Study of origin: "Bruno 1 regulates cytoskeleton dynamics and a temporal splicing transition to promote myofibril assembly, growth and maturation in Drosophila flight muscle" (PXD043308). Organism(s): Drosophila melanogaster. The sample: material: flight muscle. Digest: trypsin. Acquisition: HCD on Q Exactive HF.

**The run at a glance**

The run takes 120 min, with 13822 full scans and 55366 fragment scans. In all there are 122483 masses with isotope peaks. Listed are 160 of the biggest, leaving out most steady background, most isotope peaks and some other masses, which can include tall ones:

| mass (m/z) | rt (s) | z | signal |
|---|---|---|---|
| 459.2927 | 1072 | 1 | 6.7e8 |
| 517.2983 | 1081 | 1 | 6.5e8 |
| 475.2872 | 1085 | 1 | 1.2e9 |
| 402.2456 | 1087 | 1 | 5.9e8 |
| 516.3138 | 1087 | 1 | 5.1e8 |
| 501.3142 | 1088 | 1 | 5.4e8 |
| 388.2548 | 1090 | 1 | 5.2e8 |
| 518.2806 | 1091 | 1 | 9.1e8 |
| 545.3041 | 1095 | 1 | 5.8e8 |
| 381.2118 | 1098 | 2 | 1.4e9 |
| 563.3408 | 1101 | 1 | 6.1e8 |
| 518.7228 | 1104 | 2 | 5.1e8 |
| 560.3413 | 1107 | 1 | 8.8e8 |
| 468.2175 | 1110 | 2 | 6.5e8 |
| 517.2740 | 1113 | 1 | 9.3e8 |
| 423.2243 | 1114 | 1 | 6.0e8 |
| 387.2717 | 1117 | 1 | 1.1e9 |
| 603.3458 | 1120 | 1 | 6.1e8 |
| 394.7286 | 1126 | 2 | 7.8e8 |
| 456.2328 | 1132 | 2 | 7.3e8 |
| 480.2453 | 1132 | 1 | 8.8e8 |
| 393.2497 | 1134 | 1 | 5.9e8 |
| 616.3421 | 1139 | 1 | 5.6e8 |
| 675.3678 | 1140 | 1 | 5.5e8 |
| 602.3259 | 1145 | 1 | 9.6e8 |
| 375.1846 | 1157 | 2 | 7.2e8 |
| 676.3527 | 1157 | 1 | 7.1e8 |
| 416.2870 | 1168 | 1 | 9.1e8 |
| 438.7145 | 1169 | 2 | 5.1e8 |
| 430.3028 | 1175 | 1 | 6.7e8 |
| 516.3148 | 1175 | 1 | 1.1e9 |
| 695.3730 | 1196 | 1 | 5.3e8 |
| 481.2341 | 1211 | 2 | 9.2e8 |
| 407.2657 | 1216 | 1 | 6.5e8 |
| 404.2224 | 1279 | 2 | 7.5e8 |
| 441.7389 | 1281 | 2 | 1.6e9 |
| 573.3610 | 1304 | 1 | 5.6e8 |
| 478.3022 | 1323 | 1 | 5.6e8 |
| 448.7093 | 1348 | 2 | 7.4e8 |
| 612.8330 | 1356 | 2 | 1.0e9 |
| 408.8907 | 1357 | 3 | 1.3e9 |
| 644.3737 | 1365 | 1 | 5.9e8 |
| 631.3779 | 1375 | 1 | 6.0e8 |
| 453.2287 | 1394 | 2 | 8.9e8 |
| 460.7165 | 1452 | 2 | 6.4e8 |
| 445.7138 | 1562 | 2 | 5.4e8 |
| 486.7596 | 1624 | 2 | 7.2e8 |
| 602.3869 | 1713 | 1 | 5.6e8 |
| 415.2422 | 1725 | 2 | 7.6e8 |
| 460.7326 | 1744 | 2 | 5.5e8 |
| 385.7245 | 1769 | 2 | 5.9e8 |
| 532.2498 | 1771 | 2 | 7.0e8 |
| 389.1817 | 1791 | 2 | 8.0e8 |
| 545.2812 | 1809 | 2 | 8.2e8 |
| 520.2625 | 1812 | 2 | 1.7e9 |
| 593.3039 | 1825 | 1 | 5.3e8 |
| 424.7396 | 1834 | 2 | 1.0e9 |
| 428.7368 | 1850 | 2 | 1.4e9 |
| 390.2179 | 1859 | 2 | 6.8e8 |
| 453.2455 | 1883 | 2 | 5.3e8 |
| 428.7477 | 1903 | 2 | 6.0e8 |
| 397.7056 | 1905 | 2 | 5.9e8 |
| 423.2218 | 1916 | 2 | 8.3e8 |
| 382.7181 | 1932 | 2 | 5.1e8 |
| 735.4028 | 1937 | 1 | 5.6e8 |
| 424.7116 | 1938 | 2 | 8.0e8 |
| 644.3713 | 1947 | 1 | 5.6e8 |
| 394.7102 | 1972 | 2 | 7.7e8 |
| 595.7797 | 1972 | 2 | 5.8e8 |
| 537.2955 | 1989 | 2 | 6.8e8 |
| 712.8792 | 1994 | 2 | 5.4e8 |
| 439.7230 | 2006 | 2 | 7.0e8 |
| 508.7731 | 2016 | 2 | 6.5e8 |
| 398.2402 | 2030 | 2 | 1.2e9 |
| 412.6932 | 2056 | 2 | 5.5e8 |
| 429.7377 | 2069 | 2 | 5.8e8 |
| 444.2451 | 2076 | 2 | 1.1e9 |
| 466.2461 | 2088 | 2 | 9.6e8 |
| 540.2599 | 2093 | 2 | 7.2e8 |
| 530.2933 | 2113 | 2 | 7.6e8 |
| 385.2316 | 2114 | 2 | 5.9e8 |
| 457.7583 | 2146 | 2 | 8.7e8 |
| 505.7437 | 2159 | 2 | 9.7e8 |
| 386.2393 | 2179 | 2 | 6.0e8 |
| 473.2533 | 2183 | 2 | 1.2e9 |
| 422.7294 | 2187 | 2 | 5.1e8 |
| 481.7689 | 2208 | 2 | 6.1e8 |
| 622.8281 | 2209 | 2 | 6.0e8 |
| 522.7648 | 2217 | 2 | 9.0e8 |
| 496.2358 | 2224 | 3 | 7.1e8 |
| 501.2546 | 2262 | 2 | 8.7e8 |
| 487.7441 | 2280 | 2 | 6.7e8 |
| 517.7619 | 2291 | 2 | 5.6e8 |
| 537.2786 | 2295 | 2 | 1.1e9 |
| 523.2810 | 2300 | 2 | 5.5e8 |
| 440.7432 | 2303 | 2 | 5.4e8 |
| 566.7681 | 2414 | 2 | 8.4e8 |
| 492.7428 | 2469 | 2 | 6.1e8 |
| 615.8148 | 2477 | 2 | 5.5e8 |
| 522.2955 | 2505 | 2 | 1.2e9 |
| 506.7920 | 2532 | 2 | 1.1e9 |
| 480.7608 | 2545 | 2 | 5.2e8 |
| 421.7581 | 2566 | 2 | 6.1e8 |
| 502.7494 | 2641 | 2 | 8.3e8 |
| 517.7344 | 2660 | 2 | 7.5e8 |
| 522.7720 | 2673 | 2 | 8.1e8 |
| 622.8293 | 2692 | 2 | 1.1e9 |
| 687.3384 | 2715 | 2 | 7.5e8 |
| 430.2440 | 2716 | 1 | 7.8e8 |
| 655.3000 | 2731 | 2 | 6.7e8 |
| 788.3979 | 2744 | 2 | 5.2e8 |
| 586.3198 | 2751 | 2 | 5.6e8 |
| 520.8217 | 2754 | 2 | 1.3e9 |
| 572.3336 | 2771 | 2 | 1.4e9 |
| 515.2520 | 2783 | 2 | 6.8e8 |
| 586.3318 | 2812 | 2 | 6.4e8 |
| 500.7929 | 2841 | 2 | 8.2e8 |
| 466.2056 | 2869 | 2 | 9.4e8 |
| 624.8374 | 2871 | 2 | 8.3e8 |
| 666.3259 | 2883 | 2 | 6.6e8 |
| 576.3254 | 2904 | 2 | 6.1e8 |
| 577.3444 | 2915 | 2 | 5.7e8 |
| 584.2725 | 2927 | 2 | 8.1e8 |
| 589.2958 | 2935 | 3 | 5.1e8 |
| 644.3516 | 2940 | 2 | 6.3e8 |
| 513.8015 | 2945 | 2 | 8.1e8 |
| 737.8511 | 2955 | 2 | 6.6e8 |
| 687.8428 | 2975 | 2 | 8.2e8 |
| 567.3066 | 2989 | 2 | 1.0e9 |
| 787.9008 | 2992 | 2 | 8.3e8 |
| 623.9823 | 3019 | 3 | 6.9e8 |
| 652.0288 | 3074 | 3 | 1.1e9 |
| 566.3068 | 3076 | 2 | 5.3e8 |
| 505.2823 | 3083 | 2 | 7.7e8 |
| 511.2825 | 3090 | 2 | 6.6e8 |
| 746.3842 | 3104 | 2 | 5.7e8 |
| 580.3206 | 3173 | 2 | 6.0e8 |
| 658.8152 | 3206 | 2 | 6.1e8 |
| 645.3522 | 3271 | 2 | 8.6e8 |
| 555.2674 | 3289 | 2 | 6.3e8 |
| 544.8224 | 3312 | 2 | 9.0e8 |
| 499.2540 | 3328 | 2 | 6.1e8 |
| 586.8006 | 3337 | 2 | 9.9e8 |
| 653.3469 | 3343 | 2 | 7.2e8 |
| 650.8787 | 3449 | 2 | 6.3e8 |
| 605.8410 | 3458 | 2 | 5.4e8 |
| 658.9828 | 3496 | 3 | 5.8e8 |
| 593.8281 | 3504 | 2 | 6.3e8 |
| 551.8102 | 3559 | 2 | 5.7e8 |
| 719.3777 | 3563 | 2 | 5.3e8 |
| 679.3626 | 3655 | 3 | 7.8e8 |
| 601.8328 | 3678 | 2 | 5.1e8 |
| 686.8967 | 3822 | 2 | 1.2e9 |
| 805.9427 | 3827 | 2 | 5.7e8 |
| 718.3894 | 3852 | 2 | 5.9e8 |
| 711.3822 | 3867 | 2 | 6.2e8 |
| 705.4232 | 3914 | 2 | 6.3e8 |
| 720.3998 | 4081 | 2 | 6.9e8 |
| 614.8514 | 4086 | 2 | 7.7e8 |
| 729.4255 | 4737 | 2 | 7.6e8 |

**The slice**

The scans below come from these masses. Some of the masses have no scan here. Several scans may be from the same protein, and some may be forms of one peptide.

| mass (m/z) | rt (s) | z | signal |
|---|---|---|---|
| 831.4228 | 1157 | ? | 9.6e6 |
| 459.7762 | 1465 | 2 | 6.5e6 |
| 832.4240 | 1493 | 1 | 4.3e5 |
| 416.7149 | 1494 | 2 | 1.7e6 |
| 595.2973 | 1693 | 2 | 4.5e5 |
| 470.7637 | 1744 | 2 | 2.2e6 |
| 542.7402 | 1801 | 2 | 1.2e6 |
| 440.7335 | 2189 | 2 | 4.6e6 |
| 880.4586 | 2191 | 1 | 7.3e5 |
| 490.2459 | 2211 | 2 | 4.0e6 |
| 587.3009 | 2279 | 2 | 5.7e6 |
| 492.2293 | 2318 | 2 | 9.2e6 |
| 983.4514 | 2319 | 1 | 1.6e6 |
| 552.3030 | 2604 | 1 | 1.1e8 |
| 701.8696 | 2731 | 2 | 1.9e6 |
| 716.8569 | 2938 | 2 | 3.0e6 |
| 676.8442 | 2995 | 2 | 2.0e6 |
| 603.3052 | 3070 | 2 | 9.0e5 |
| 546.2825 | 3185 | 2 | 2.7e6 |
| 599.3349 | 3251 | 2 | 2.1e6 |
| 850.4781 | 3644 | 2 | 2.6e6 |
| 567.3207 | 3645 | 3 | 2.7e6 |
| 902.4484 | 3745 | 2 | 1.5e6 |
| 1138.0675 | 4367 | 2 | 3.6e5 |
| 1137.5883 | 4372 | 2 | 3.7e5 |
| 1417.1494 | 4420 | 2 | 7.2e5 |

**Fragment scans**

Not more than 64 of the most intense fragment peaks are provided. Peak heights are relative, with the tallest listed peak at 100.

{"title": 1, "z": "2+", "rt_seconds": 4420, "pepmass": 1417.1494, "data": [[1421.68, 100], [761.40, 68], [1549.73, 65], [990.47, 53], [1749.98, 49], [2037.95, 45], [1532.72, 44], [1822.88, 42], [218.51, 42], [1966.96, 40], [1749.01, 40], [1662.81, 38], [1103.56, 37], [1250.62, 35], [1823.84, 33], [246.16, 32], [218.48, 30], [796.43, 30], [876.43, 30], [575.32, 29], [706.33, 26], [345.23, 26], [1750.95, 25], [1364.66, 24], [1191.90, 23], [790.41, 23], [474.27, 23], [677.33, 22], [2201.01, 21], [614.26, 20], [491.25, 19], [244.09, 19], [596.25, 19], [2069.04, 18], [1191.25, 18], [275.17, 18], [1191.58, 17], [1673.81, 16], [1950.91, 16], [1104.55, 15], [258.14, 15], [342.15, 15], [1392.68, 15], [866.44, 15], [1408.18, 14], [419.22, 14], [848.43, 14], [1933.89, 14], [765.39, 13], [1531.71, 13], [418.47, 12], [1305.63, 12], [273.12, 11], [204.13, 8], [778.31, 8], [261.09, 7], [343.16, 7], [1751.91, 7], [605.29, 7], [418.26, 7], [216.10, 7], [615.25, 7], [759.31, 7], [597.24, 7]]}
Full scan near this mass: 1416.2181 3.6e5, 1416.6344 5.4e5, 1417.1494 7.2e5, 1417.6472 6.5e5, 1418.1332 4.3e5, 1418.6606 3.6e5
Assignment: EMVGNTYSQC[Carbamidomethyl]IQGNFLNDWTEVAR via the M+1 peak [0.98]
Explained peaks:
y12 1421.68
y6 761.40
y13 1549.73
y8 990.47
y17 2037.95
y13-NH3 1532.72
y15 1822.88
y14 1662.81
y9 1103.56
y10 1250.62
y2 246.16
y7 876.43
y5 575.32
y3 345.23
y11 1364.66
y4 474.27
y18 2201.01
b6-H2O 614.26
y16 1950.91
b3-H2O 342.15
y16-NH3 1933.89
y13-H2O 1531.71
internal GNT 273.12
b7-NH3 778.31
b2 261.09
internal NT 216.10
b6-NH3 615.25

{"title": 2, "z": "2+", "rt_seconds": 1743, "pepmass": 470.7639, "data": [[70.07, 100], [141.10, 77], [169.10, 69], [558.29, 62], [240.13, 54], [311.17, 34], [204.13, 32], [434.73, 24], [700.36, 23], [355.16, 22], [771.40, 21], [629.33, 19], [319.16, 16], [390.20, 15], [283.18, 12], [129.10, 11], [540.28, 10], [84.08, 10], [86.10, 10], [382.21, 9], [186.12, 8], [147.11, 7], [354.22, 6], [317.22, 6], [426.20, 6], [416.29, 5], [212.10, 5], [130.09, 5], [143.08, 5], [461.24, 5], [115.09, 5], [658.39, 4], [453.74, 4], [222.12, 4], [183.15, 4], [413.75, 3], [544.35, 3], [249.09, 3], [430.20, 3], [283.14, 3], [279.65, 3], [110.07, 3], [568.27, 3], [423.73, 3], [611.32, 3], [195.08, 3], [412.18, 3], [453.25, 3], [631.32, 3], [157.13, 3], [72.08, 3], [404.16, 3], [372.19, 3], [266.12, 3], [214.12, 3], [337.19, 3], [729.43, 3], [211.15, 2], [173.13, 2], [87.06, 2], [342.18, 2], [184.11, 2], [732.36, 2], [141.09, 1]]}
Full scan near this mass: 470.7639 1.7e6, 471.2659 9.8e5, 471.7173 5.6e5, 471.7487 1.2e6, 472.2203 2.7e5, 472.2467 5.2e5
Assignment: NPANGAVIGK [0.99]
Explained peaks:
P immonium 70.07
y2 204.13
y1-H2O 129.10
K-NH3 immonium 84.08
L/I immonium 86.10
y2-H2O 186.12
y1 147.11
y3 317.22
y4 416.29
b2 212.10
y1-NH3 130.09
y7 658.39
y9^2 413.75
y6 544.35
b3 283.14
b2-NH3 195.08
V immonium 72.08
b3-NH3 266.12
y8 729.43
a1 87.06
internal NGAV 342.18
a2 184.11

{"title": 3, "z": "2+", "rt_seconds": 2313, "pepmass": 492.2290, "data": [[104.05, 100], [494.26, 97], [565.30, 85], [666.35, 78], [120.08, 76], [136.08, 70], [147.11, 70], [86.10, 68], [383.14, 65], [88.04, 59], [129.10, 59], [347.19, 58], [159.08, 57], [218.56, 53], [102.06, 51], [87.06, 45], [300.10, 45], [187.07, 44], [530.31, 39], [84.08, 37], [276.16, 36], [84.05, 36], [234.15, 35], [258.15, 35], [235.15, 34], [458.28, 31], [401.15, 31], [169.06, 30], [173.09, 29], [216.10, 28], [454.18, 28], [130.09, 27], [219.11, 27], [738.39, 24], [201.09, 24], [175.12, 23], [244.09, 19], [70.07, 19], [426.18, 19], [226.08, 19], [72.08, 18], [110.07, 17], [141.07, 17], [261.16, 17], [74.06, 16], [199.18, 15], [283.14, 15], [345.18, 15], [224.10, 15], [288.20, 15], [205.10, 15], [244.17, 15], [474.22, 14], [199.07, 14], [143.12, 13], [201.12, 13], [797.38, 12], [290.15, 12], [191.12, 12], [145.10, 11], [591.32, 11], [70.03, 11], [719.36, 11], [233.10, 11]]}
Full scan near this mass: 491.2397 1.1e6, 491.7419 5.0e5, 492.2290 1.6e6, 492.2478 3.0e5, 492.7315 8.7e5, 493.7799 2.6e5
Assignment: EGMTAFAEK [0.99]
Explained peaks:
M immonium 104.05
y4 494.26
y5 565.30
y6 666.35
F immonium 120.08
y1 147.11
y1-H2O 129.10
y3 347.19
a2 159.08
a1 102.06
b3-H2O 300.10
b2 187.07
K-NH3 immonium 84.08
y2 276.16
E-H2O immonium 84.05
y2-H2O 258.15
b4-H2O 401.15
b2-H2O 169.06
internal TA 173.09
y1-NH3 130.09
internal AF 219.11
internal AE 201.09
T immonium 74.06
internal MT-CO 205.10
internal AFA 290.15
internal AF-CO 191.12
internal TA-CO 145.10
internal MT 233.10

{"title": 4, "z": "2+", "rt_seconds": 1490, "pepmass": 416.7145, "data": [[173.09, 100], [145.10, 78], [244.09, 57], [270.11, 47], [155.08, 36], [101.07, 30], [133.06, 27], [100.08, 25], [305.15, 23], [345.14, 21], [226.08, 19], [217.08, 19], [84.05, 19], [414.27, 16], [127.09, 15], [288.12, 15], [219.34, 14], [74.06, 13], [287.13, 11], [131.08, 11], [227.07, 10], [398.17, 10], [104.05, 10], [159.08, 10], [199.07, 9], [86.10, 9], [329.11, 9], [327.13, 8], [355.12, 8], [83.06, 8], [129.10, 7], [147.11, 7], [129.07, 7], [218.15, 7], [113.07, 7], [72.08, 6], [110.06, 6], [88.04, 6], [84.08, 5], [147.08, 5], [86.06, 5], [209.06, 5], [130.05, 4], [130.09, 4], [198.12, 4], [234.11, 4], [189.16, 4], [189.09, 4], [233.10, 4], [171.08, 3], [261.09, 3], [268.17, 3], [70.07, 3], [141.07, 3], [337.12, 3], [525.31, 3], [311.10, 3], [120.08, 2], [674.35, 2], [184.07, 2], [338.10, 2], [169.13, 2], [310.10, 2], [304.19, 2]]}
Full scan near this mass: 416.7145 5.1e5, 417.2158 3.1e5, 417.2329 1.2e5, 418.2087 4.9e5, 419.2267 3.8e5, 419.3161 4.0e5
Assignment: GTMEPVAK [0.90]
Explained peaks:
E-H2O immonium 84.05
y4 414.27
T immonium 74.06
a2 131.08
M immonium 104.05
b2 159.08
y1-H2O 129.10
y1 147.11
y2 218.15
V immonium 72.08
K-NH3 immonium 84.08
y1-NH3 130.09
P immonium 70.07
b2-H2O 141.07
y6 674.35

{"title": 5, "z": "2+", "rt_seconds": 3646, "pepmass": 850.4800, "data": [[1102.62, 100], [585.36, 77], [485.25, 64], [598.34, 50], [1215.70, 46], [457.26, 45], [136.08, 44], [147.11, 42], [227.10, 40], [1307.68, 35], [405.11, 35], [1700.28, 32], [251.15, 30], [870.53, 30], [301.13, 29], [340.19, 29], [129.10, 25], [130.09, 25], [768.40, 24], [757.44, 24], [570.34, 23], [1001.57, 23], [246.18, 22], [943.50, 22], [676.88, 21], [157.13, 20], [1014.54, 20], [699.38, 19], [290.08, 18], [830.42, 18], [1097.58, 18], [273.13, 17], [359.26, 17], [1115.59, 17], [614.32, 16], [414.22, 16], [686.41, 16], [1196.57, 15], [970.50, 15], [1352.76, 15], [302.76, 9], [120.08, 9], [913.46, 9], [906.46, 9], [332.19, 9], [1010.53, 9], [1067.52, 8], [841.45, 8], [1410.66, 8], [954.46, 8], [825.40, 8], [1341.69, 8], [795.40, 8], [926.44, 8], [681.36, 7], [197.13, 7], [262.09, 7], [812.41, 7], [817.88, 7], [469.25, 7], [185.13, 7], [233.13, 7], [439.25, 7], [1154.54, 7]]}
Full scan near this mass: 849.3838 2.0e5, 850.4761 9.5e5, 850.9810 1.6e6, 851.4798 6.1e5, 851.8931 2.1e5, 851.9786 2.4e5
Assignment: AIYHLTMLATPELVK [0.99]
Explained peaks:
y10 1102.62
y5 585.36
b4 485.25
b5 598.34
y11 1215.70
a4 457.26
Y immonium 136.08
y1 147.11
internal PE 227.10
internal HL 251.15
y8 870.53
internal YH 301.13
internal PEL 340.19
y1-H2O 129.10
y1-NH3 130.09
y7 757.44
a5 570.34
y9 1001.57
y2 246.18
b8 943.50
y12^2 676.88
a2 157.13
b9 1014.54
b6 699.38
b7 830.42
b10-H2O 1097.58
internal YH-CO 273.13
y3 359.26
b10 1115.59
internal IYH 414.22
y6 686.41
y12 1352.76
b12 1341.69
b7-H2O 812.41
b2 185.13
internal PELV 439.25

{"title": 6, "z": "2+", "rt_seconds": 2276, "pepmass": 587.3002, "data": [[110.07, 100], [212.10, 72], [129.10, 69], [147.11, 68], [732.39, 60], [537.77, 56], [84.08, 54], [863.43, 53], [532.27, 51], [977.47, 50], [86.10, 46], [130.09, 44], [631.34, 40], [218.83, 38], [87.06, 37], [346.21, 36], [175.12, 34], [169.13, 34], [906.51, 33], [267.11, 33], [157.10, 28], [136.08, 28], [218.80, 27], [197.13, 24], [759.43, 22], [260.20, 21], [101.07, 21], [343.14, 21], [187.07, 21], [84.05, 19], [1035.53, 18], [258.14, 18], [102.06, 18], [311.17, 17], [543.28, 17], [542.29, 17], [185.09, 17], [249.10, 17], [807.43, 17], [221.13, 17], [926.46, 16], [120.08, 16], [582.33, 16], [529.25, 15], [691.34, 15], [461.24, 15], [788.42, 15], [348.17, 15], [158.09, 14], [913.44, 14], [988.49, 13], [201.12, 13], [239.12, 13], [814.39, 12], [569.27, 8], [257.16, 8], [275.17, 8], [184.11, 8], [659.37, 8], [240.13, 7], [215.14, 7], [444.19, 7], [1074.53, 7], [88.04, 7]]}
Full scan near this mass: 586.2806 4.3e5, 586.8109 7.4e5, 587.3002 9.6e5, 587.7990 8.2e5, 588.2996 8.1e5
Assignment: VPNMTVADAQK [0.99]
Explained peaks:
y1-H2O 129.10
y1 147.11
y7 732.39
y10^2 537.77
K-NH3 immonium 84.08
y8 863.43
y5 532.27
y9 977.47
y1-NH3 130.09
y6 631.34
N immonium 87.06
y3 346.21
a2 169.13
b2 197.13
Q immonium 101.07
internal PNM 343.14
Q-NH3 immonium 84.05
y2-NH3 258.14
b3 311.17
y10-NH3^2 529.25
y4 461.24
y2-H2O 257.16
y2 275.17
internal PNMT 444.19
y10 1074.53
D immonium 88.04

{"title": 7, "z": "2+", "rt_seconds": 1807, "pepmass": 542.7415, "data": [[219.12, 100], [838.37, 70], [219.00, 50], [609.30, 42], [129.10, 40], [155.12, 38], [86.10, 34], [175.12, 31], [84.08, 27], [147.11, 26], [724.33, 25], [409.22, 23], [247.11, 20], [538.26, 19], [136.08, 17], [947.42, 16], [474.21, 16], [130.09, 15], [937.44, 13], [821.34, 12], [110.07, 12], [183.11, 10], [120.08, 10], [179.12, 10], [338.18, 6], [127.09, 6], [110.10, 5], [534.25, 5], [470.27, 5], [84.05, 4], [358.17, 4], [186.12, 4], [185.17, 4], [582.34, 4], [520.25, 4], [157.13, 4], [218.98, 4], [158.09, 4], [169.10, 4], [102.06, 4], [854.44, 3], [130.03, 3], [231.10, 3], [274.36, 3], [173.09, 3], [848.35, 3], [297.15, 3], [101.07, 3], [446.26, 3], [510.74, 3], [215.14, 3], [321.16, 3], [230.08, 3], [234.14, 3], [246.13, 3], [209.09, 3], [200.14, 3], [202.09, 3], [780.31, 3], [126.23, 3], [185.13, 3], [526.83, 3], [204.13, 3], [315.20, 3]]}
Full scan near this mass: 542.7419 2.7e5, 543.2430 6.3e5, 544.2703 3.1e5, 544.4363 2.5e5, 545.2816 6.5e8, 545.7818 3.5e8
Assignment: M[Oxidation]VNDAEAYR [0.99]
Explained peaks:
a2 219.12
y7 838.37
y5 609.30
y1 175.12
y6 724.33
y3 409.22
b2 247.11
y4 538.26
Y immonium 136.08
y8 937.44
y7-NH3 821.34
b2-CH4SO 183.11
y2 338.18
E-H2O immonium 84.05
y4-H2O 520.25
y1-NH3 158.09
E immonium 102.06
b3-CH4SO 297.15
precursor-CH4SO^2 510.74
y2-NH3 321.16
internal ND 230.08

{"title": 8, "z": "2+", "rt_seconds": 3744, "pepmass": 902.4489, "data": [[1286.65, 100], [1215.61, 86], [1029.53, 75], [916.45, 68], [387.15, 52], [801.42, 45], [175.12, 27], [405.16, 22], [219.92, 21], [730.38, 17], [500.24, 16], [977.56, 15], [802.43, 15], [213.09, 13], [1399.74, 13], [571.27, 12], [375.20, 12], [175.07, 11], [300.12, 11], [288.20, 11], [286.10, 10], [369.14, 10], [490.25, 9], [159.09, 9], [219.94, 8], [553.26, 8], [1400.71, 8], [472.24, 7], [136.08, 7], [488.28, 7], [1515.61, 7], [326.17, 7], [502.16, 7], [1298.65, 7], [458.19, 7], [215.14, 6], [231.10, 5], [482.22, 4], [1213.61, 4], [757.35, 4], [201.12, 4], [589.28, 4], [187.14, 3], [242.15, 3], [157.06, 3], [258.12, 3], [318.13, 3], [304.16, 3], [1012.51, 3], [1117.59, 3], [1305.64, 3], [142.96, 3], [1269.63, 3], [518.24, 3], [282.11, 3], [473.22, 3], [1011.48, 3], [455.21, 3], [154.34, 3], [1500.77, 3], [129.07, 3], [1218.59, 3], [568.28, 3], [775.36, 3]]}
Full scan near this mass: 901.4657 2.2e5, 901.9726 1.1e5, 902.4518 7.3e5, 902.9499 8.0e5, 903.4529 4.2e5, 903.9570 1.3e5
Assignment: SSETIAWLDANQLAER [0.99]
Explained peaks:
y11 1286.65
y10 1215.61
y9 1029.53
y8 916.45
b4-H2O 387.15
y7 801.42
y1 175.12
b4 405.16
y6 730.38
b5-H2O 500.24
internal ET-H2O 213.09
y12 1399.74
b6-H2O 571.27
y3 375.20
b2 175.07
internal SET-H2O 300.12
b3-H2O 286.10
a5 490.25
W immonium 159.09
y4 488.28
internal TI 215.14
internal ET 231.10
b7-H2O 757.35
b6 589.28
internal TI-CO 187.14
internal QL 242.15
b2-H2O 157.06
internal AW 258.12
internal SET 318.13
y2 304.16
y9-NH3 1012.51
y11-NH3 1269.63
b5 518.24
y13 1500.77
b7 775.36

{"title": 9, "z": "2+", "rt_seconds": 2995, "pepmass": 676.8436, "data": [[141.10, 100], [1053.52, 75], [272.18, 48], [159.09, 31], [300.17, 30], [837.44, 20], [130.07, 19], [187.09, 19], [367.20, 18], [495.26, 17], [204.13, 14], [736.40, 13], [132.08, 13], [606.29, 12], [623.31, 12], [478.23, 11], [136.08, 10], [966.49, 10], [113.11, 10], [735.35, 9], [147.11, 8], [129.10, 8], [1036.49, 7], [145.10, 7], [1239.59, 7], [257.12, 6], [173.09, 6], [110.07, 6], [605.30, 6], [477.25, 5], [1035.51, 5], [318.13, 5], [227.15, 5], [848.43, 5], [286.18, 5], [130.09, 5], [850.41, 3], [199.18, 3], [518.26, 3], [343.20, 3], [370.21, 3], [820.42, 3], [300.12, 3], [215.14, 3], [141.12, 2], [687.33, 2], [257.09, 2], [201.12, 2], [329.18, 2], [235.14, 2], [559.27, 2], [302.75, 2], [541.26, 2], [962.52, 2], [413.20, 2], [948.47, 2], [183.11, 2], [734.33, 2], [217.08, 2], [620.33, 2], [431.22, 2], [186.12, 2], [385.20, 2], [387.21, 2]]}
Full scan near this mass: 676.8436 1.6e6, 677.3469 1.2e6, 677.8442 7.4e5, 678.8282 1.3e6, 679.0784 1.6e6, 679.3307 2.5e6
Assignment: IWSETLQQYGK [0.99]
Explained peaks:
y9 1053.52
a2 272.18
W immonium 159.09
b2 300.17
y7 837.44
y3 367.20
y4 495.26
y2 204.13
y6 736.40
y5-NH3 606.29
y5 623.31
y4-NH3 478.23
Y immonium 136.08
y8 966.49
y1 147.11
y1-H2O 129.10
y9-NH3 1036.49
y10 1239.59
internal QQ 257.12
y4-H2O 477.25
y9-H2O 1035.51
internal SET 318.13
y1-NH3 130.09
y9-H2O^2 518.26
internal TLQ 343.20
internal LQQ 370.21
y7-NH3 820.42
internal SET-H2O 300.12
internal TL 215.14
internal SE 217.08
internal SETL 431.22
y2-H2O 186.12
b3 387.21

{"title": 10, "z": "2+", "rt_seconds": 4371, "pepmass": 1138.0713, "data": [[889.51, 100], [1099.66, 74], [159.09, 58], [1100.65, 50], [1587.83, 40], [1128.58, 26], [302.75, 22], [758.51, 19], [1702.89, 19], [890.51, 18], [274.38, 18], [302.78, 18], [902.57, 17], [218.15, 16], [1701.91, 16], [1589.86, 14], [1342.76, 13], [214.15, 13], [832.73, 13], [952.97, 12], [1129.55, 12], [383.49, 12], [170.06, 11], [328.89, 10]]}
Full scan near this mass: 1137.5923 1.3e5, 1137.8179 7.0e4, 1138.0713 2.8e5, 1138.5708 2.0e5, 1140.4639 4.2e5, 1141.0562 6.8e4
Assignment: AGEWELGSTNEPLPFQLTGVK via the M+2 peak [0.50]; AGEWELGSTN[Deamidated]EPLPFQLTGVK via the M+1 peak [0.10]
Explained peaks, taking the likeliest candidate:
y8 889.51
y10 1099.66
W immonium 159.09
y15 1587.83
precursor-NH3^2 1128.58
y12 1342.76

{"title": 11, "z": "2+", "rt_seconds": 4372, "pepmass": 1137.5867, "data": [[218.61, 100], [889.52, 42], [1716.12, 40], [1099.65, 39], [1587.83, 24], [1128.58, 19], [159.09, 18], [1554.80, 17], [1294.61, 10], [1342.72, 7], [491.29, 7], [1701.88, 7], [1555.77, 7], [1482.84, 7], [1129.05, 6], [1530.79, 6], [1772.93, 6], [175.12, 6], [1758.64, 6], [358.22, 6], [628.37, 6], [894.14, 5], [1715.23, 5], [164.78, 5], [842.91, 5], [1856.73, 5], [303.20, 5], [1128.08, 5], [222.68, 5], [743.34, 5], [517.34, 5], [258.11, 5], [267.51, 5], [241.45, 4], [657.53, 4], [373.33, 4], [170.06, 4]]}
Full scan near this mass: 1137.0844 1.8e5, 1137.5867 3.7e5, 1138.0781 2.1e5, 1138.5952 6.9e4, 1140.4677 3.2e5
Assignment: AGEWELGSTNEPLPFQLTGVK via the M+1 peak [0.90]
Explained peaks:
y8 889.52
y10 1099.65
y15 1587.83
precursor-NH3^2 1128.58
W immonium 159.09
y12 1342.72
y14 1530.79
y6-NH3 628.37
y3 303.20
precursor-H2O^2 1128.08
b7 743.34
y5 517.34
b3 258.11

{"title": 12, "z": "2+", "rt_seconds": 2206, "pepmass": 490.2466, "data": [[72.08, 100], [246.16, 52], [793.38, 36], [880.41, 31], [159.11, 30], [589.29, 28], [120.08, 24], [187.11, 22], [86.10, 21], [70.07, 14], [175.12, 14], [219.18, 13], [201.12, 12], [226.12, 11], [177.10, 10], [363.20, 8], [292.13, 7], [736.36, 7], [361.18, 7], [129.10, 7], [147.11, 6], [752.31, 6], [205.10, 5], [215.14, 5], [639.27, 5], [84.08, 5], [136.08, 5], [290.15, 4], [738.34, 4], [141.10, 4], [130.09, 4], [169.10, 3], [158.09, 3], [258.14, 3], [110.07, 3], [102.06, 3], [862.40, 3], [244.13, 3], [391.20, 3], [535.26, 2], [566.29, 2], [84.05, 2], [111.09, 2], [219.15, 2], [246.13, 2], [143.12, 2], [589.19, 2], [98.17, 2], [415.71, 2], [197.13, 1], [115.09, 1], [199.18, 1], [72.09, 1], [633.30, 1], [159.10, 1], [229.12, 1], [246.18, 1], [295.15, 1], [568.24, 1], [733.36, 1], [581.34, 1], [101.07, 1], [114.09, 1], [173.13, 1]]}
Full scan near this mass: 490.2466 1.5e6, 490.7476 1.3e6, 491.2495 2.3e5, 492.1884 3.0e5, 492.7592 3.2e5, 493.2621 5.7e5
Assignment: VSGFVEDAR [0.99]
Explained peaks:
V immonium 72.08
y2 246.16
y7 793.38
y8 880.41
a2 159.11
y5 589.29
F immonium 120.08
b2 187.11
y1 175.12
internal VE-CO 201.12
b3-H2O 226.12
internal GF-CO 177.10
a4 363.20
internal SGF 292.13
y6 736.36
y3 361.18
internal GF 205.10
b2-H2O 169.10
y1-NH3 158.09
E immonium 102.06
y8-H2O 862.40
b3 244.13
b4 391.20
E-H2O immonium 84.05
internal VE 229.12
y5^2 295.15

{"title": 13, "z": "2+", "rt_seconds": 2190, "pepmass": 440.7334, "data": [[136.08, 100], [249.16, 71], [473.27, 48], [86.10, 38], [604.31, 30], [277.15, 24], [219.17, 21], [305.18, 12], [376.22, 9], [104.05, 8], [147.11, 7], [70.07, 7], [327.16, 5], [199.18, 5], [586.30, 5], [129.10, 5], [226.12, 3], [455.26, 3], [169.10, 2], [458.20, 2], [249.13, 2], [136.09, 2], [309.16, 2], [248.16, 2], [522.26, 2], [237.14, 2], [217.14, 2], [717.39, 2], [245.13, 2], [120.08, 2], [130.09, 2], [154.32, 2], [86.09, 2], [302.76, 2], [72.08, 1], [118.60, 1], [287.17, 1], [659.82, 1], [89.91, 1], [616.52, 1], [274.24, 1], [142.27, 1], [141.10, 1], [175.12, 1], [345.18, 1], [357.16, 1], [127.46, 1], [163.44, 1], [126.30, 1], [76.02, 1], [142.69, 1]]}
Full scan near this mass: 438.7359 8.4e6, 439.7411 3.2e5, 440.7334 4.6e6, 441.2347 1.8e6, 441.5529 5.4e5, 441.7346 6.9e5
Assignment: YLMPAGTK [0.99]
Explained peaks:
Y immonium 136.08
a2 249.16
y5 473.27
L/I immonium 86.10
y6 604.31
b2 277.15
y3 305.18
y4 376.22
M immonium 104.05
y1 147.11
P immonium 70.07
internal PAGT 327.16
y6-H2O 586.30
y1-H2O 129.10
internal PAG 226.12
y5-H2O 455.26
internal PA 169.10
y2 248.16
y5^2 237.14
y7 717.39
y1-NH3 130.09
y3-H2O 287.17
internal PA-CO 141.10
internal MPAG 357.16

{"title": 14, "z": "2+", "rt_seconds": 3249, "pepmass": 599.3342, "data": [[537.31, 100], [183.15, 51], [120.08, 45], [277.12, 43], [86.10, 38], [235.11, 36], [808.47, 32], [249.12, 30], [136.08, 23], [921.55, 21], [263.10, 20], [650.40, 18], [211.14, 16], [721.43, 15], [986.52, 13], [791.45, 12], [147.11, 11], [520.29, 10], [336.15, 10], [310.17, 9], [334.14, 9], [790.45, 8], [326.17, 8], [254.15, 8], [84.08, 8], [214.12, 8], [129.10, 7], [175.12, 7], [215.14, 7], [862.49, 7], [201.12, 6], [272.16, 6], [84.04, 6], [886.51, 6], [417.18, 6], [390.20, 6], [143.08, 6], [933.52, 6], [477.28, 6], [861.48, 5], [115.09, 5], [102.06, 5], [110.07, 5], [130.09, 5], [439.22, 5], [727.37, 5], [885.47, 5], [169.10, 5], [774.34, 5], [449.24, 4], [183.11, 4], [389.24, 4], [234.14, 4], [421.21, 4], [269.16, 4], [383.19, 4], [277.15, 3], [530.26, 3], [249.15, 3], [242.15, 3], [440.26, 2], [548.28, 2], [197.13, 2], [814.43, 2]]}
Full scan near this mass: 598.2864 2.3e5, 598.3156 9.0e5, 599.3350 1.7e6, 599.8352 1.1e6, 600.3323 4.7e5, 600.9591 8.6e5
Assignment: FELSAIPPAPR [0.99]
Explained peaks:
y5 537.31
internal IP-CO 183.15
F immonium 120.08
b2 277.12
L/I immonium 86.10
y8 808.47
a2 249.12
y9 921.55
y6 650.40
internal IP 211.14
y7 721.43
y5-NH3 520.29
y1 175.12
internal LS 201.12
E-H2O immonium 84.04
b3 390.20
E immonium 102.06
internal PA 169.10
internal LS-H2O 183.11
y5^2 269.16
b5-H2O 530.26
y4 440.26

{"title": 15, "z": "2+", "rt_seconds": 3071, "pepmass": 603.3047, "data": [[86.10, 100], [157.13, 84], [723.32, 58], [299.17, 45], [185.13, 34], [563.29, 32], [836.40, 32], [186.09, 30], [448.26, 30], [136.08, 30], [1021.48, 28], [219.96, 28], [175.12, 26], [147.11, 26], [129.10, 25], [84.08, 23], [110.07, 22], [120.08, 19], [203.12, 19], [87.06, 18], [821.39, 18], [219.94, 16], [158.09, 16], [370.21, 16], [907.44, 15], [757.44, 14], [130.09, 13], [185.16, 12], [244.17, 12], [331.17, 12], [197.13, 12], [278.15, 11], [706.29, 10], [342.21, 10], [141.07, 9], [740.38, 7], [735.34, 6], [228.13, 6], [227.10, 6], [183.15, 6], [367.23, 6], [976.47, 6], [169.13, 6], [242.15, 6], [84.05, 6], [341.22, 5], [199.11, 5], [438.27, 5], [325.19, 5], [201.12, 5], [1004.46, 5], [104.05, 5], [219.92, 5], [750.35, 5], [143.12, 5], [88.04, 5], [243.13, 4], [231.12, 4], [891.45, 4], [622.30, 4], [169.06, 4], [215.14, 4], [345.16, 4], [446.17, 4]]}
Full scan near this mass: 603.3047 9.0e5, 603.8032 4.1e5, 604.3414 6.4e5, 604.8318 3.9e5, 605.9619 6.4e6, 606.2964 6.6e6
Assignment: ALNALC[Carbamidomethyl]N[Deamidated]GLMK [0.98]
Explained peaks:
L/I immonium 86.10
a2 157.13
y6 723.32
b3 299.17
b2 185.13
y5 563.29
y7 836.40
internal NA 186.09
y4 448.26
y9 1021.48
y1 147.11
y1-H2O 129.10
K-NH3 immonium 84.08
N immonium 87.06
internal NA-CO 158.09
b4 370.21
y8 907.44
y1-NH3 130.09
y2 278.15
y6-NH3 706.29
a4 342.21
internal LN 228.13
y9-NH3 1004.46
M immonium 104.05
internal LC[Carbamidomethyl]N[Deamidated]G 446.17

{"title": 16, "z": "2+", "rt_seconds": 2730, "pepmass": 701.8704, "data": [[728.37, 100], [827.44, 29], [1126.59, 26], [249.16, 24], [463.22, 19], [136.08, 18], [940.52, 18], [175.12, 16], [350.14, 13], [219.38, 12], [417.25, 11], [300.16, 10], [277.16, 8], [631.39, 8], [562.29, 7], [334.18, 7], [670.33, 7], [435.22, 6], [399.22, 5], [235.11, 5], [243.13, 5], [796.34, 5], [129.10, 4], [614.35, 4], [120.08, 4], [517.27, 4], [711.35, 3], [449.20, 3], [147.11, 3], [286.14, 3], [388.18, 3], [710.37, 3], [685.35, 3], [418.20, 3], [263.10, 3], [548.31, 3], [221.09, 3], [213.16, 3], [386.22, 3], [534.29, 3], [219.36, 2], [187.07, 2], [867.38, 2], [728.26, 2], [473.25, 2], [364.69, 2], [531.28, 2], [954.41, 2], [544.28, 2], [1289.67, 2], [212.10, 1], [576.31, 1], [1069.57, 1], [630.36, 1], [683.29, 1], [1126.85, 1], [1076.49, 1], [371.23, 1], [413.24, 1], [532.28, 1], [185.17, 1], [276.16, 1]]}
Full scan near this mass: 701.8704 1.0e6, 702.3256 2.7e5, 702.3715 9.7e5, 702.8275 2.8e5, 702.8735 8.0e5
Assignment: IYGEIVPSASPNR [0.99]
Explained peaks:
y7 728.37
y8 827.44
y11 1126.59
a2 249.16
b4 463.22
Y immonium 136.08
y9 940.52
y1 175.12
internal YGE 350.14
internal GEI 300.16
b2 277.16
b3 334.18
a4 435.22
internal GEIV 399.22
internal EI 243.13
y7-NH3 711.35
y7-H2O 710.37
a5 548.31
internal YG 221.09
internal IV 213.16
y3 386.22
internal GE 187.07
y4 473.25
y7^2 364.69
y5 544.28
internal PN 212.10
b5 576.31
y10 1069.57
internal IV-CO 185.17

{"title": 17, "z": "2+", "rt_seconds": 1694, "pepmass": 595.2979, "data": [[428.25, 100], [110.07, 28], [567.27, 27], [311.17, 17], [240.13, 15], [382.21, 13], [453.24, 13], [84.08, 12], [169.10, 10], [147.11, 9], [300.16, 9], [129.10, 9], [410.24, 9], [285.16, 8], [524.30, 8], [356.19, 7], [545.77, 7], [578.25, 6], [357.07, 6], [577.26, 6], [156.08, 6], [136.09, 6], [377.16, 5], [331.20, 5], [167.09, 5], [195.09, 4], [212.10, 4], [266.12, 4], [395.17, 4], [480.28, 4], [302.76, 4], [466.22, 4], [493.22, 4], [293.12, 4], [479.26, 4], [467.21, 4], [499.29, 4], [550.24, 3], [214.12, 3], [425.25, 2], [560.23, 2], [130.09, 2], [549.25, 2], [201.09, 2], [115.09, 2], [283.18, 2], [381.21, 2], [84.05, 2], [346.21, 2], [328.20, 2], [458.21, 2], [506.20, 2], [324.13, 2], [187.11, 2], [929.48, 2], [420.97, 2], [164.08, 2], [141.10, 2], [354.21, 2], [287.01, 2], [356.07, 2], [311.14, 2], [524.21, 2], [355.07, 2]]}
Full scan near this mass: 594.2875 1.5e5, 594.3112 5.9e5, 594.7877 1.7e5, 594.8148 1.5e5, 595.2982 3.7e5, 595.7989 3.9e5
Compared with scan 6, this peptide measures about 16.00 Da heavier. The peaks in common include scan 6's b3, y1 and y3. Shifted by that mass, divided by the ion's charge: scan 6's y10^2 to 545.77.
Assignment: VPNM[Oxidation]TVADAQK [0.90]
Explained peaks:
b3 311.17
K-NH3 immonium 84.08
y1 147.11
y1-H2O 129.10
y10^2 545.77
y1-NH3 130.09
a3 283.18
Q-NH3 immonium 84.05
y3 346.21
y3-H2O 328.20
b4 458.21
y9-CH4SO 929.48

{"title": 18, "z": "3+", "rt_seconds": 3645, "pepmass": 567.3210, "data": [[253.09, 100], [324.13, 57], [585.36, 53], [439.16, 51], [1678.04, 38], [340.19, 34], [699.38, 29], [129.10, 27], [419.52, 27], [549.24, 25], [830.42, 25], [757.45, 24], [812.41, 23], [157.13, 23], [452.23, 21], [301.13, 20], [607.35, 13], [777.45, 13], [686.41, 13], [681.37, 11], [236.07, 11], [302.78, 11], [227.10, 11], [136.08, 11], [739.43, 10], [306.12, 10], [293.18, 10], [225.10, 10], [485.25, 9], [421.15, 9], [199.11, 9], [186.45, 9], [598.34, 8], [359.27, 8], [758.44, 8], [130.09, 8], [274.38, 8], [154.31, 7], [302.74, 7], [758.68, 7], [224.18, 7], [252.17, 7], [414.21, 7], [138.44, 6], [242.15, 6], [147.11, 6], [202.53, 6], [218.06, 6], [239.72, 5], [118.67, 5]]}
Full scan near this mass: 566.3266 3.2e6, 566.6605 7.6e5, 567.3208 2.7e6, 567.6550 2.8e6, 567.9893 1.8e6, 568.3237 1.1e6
The same neutral mass as scan 5, in a different charge state and at about the same time. Recurring here: that scan's b5, b6, b7, y1, y3, y5, y6 and y7.
Assignment: AIYHLTMLATPELVK [0.99]
Explained peaks:
y5 585.36
internal PEL 340.19
b6 699.38
y1-H2O 129.10
b7 830.42
y7 757.45
b7-H2O 812.41
a2 157.13
y6 686.41
b6-H2O 681.37
Y immonium 136.08
y7-H2O 739.43
y5^2 293.18
b4 485.25
b5 598.34
y3 359.27
y1-NH3 130.09
internal IYH 414.21
y1 147.11

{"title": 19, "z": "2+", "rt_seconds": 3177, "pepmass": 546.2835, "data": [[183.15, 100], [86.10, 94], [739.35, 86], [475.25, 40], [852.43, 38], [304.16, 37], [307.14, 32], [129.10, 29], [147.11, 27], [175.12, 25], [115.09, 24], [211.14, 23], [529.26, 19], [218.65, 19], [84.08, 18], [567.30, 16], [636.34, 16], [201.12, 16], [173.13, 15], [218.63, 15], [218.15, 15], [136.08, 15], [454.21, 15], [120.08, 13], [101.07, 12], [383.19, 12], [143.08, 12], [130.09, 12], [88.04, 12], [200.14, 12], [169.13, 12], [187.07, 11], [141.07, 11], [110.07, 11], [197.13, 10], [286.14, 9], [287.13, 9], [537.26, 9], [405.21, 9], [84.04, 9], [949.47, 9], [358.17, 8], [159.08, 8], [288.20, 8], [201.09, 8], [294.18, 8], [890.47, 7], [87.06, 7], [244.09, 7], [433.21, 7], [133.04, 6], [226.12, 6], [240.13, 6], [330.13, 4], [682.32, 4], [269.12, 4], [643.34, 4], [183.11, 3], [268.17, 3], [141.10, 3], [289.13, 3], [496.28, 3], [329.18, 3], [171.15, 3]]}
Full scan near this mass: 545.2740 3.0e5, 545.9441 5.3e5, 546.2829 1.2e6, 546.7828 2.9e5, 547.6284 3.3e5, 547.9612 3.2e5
Assignment: AAPIGDLFC[Carbamidomethyl]K [0.99]
Explained peaks:
internal PI-CO 183.15
L/I immonium 86.10
y6 739.35
y8^2 475.25
y7 852.43
y2 307.14
y1-H2O 129.10
y1 147.11
a2 115.09
internal PI 211.14
K-NH3 immonium 84.08
y4 567.30
y3 454.21
F immonium 120.08
internal PIGD 383.19
b2 143.08
y1-NH3 130.09
D immonium 88.04
internal IGD 286.14
internal GDLF 433.21
C(cam) immonium 133.04
b3 240.13
internal PIGDLF 643.34
internal PIG 268.17
y2-H2O 289.13
internal PIGDL 496.28

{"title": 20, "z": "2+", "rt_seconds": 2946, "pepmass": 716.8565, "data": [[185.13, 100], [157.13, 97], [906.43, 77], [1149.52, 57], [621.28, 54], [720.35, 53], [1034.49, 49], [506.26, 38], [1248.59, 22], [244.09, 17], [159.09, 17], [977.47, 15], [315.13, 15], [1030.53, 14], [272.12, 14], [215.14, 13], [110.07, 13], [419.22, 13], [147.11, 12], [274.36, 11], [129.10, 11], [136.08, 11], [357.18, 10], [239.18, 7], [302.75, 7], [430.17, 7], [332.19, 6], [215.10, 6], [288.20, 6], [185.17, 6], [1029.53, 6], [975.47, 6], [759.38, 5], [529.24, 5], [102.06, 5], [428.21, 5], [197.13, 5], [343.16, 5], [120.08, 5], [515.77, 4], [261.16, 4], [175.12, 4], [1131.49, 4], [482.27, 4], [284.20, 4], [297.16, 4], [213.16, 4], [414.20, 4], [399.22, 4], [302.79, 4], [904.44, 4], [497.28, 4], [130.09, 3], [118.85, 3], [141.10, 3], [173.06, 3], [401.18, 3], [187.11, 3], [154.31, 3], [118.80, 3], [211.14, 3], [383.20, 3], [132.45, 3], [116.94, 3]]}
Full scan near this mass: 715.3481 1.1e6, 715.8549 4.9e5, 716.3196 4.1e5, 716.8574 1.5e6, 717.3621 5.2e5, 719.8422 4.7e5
Assignment: ALVDGAWVDSSNAK [0.99]
Explained peaks:
b2 185.13
a2 157.13
y8 906.43
y11 1149.52
y6 621.28
y7 720.35
y10 1034.49
y5 506.26
y12 1248.59
internal DGA 244.09
W immonium 159.09
y9 977.47
internal VDG 272.12
y4 419.22
y1 147.11
y1-H2O 129.10
internal DGAW 430.17
y3 332.19
internal VD 215.10
internal LV-CO 185.17
internal VDGA 343.16
b3 284.20
internal LV 213.16
b4 399.22
y1-NH3 130.09
internal DG 173.06
internal WVD 401.18

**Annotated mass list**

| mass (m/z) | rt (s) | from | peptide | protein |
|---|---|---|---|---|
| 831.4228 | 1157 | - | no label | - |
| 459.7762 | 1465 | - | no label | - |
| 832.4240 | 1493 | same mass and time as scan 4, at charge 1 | GTMEPVAK | Hsc70-1 |
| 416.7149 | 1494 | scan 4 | GTMEPVAK | Hsc70-1 |
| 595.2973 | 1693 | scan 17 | VPNM[Oxidation]TVADAQK | Ssadh |
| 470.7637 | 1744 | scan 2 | NPANGAVIGK | Ssadh |
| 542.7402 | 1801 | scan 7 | M[Oxidation]VNDAEAYR | Hsc70-1 |
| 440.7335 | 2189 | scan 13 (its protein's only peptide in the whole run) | YLMPAGTK | CG5532 (rests on one peptide) |
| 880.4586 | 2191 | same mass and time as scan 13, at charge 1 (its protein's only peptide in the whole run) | YLMPAGTK | CG5532 (rests on one peptide) |
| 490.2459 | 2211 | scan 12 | VSGFVEDAR | Ssadh |
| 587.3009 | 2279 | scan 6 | VPNMTVADAQK | Ssadh |
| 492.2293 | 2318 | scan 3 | EGMTAFAEK | Echs1 |
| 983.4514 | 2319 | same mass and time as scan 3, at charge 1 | EGMTAFAEK | Echs1 |
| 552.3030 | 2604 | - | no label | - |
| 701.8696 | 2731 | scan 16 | IYGEIVPSASPNR | Ssadh |
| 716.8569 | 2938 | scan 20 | ALVDGAWVDSSNAK | Ssadh |
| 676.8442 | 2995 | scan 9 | IWSETLQQYGK | RH24570p (Q8IGG7) |
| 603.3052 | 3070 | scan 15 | ALNALC[Carbamidomethyl]N[Deamidated]GLMK | Echs1 |
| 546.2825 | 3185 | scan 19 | AAPIGDLFC[Carbamidomethyl]K | Ssadh |
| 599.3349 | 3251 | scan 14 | FELSAIPPAPR | Hsc70-1 |
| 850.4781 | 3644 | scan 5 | AIYHLTMLATPELVK | RH24570p (Q8IGG7) |
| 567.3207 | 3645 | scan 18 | AIYHLTMLATPELVK | RH24570p (Q8IGG7) |
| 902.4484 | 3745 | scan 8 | SSETIAWLDANQLAER | Hsc70-1 |
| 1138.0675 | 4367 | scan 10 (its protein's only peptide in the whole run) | AGEWELGSTNEPLPFQLTGVK via the M+2 peak (uncertain) | scaf, if the peptide is right (rests on one peptide) |
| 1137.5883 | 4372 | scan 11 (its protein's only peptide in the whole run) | AGEWELGSTNEPLPFQLTGVK via the M+1 peak | scaf (rests on one peptide) |
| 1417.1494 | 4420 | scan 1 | EMVGNTYSQC[Carbamidomethyl]IQGNFLNDWTEVAR via the M+1 peak | Echs1 |

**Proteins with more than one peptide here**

- Scans 1, 3 and 15: 3 peptides of Probable enoyl-CoA hydratase, mitochondrial (Echs1, Q7JR58). These scans cover residues 62-72, 107-130 and 279-287 of its 295 residues.
- Scans 2, 6, 12, 16, 17, 19 and 20: 6 peptides of Succinate-semialdehyde dehydrogenase (Ssadh, Q9VBP6). These scans cover residues 31-44, 51-71, 147-159, 235-244 and 362-370 of its 509 residues.
- Scans 4, 7, 8 and 14: 4 peptides of Heat shock 70 kDa protein cognate 1 (Hsc70-1, P29843). These scans cover residues 312-319, 459-469, 518-526 and 574-589 of its 641 residues.
- Scans 5, 9 and 18: 2 peptides of RH24570p (CG2907, Q8IGG7). These scans cover residues 86-96 and 130-144 of its 269 residues.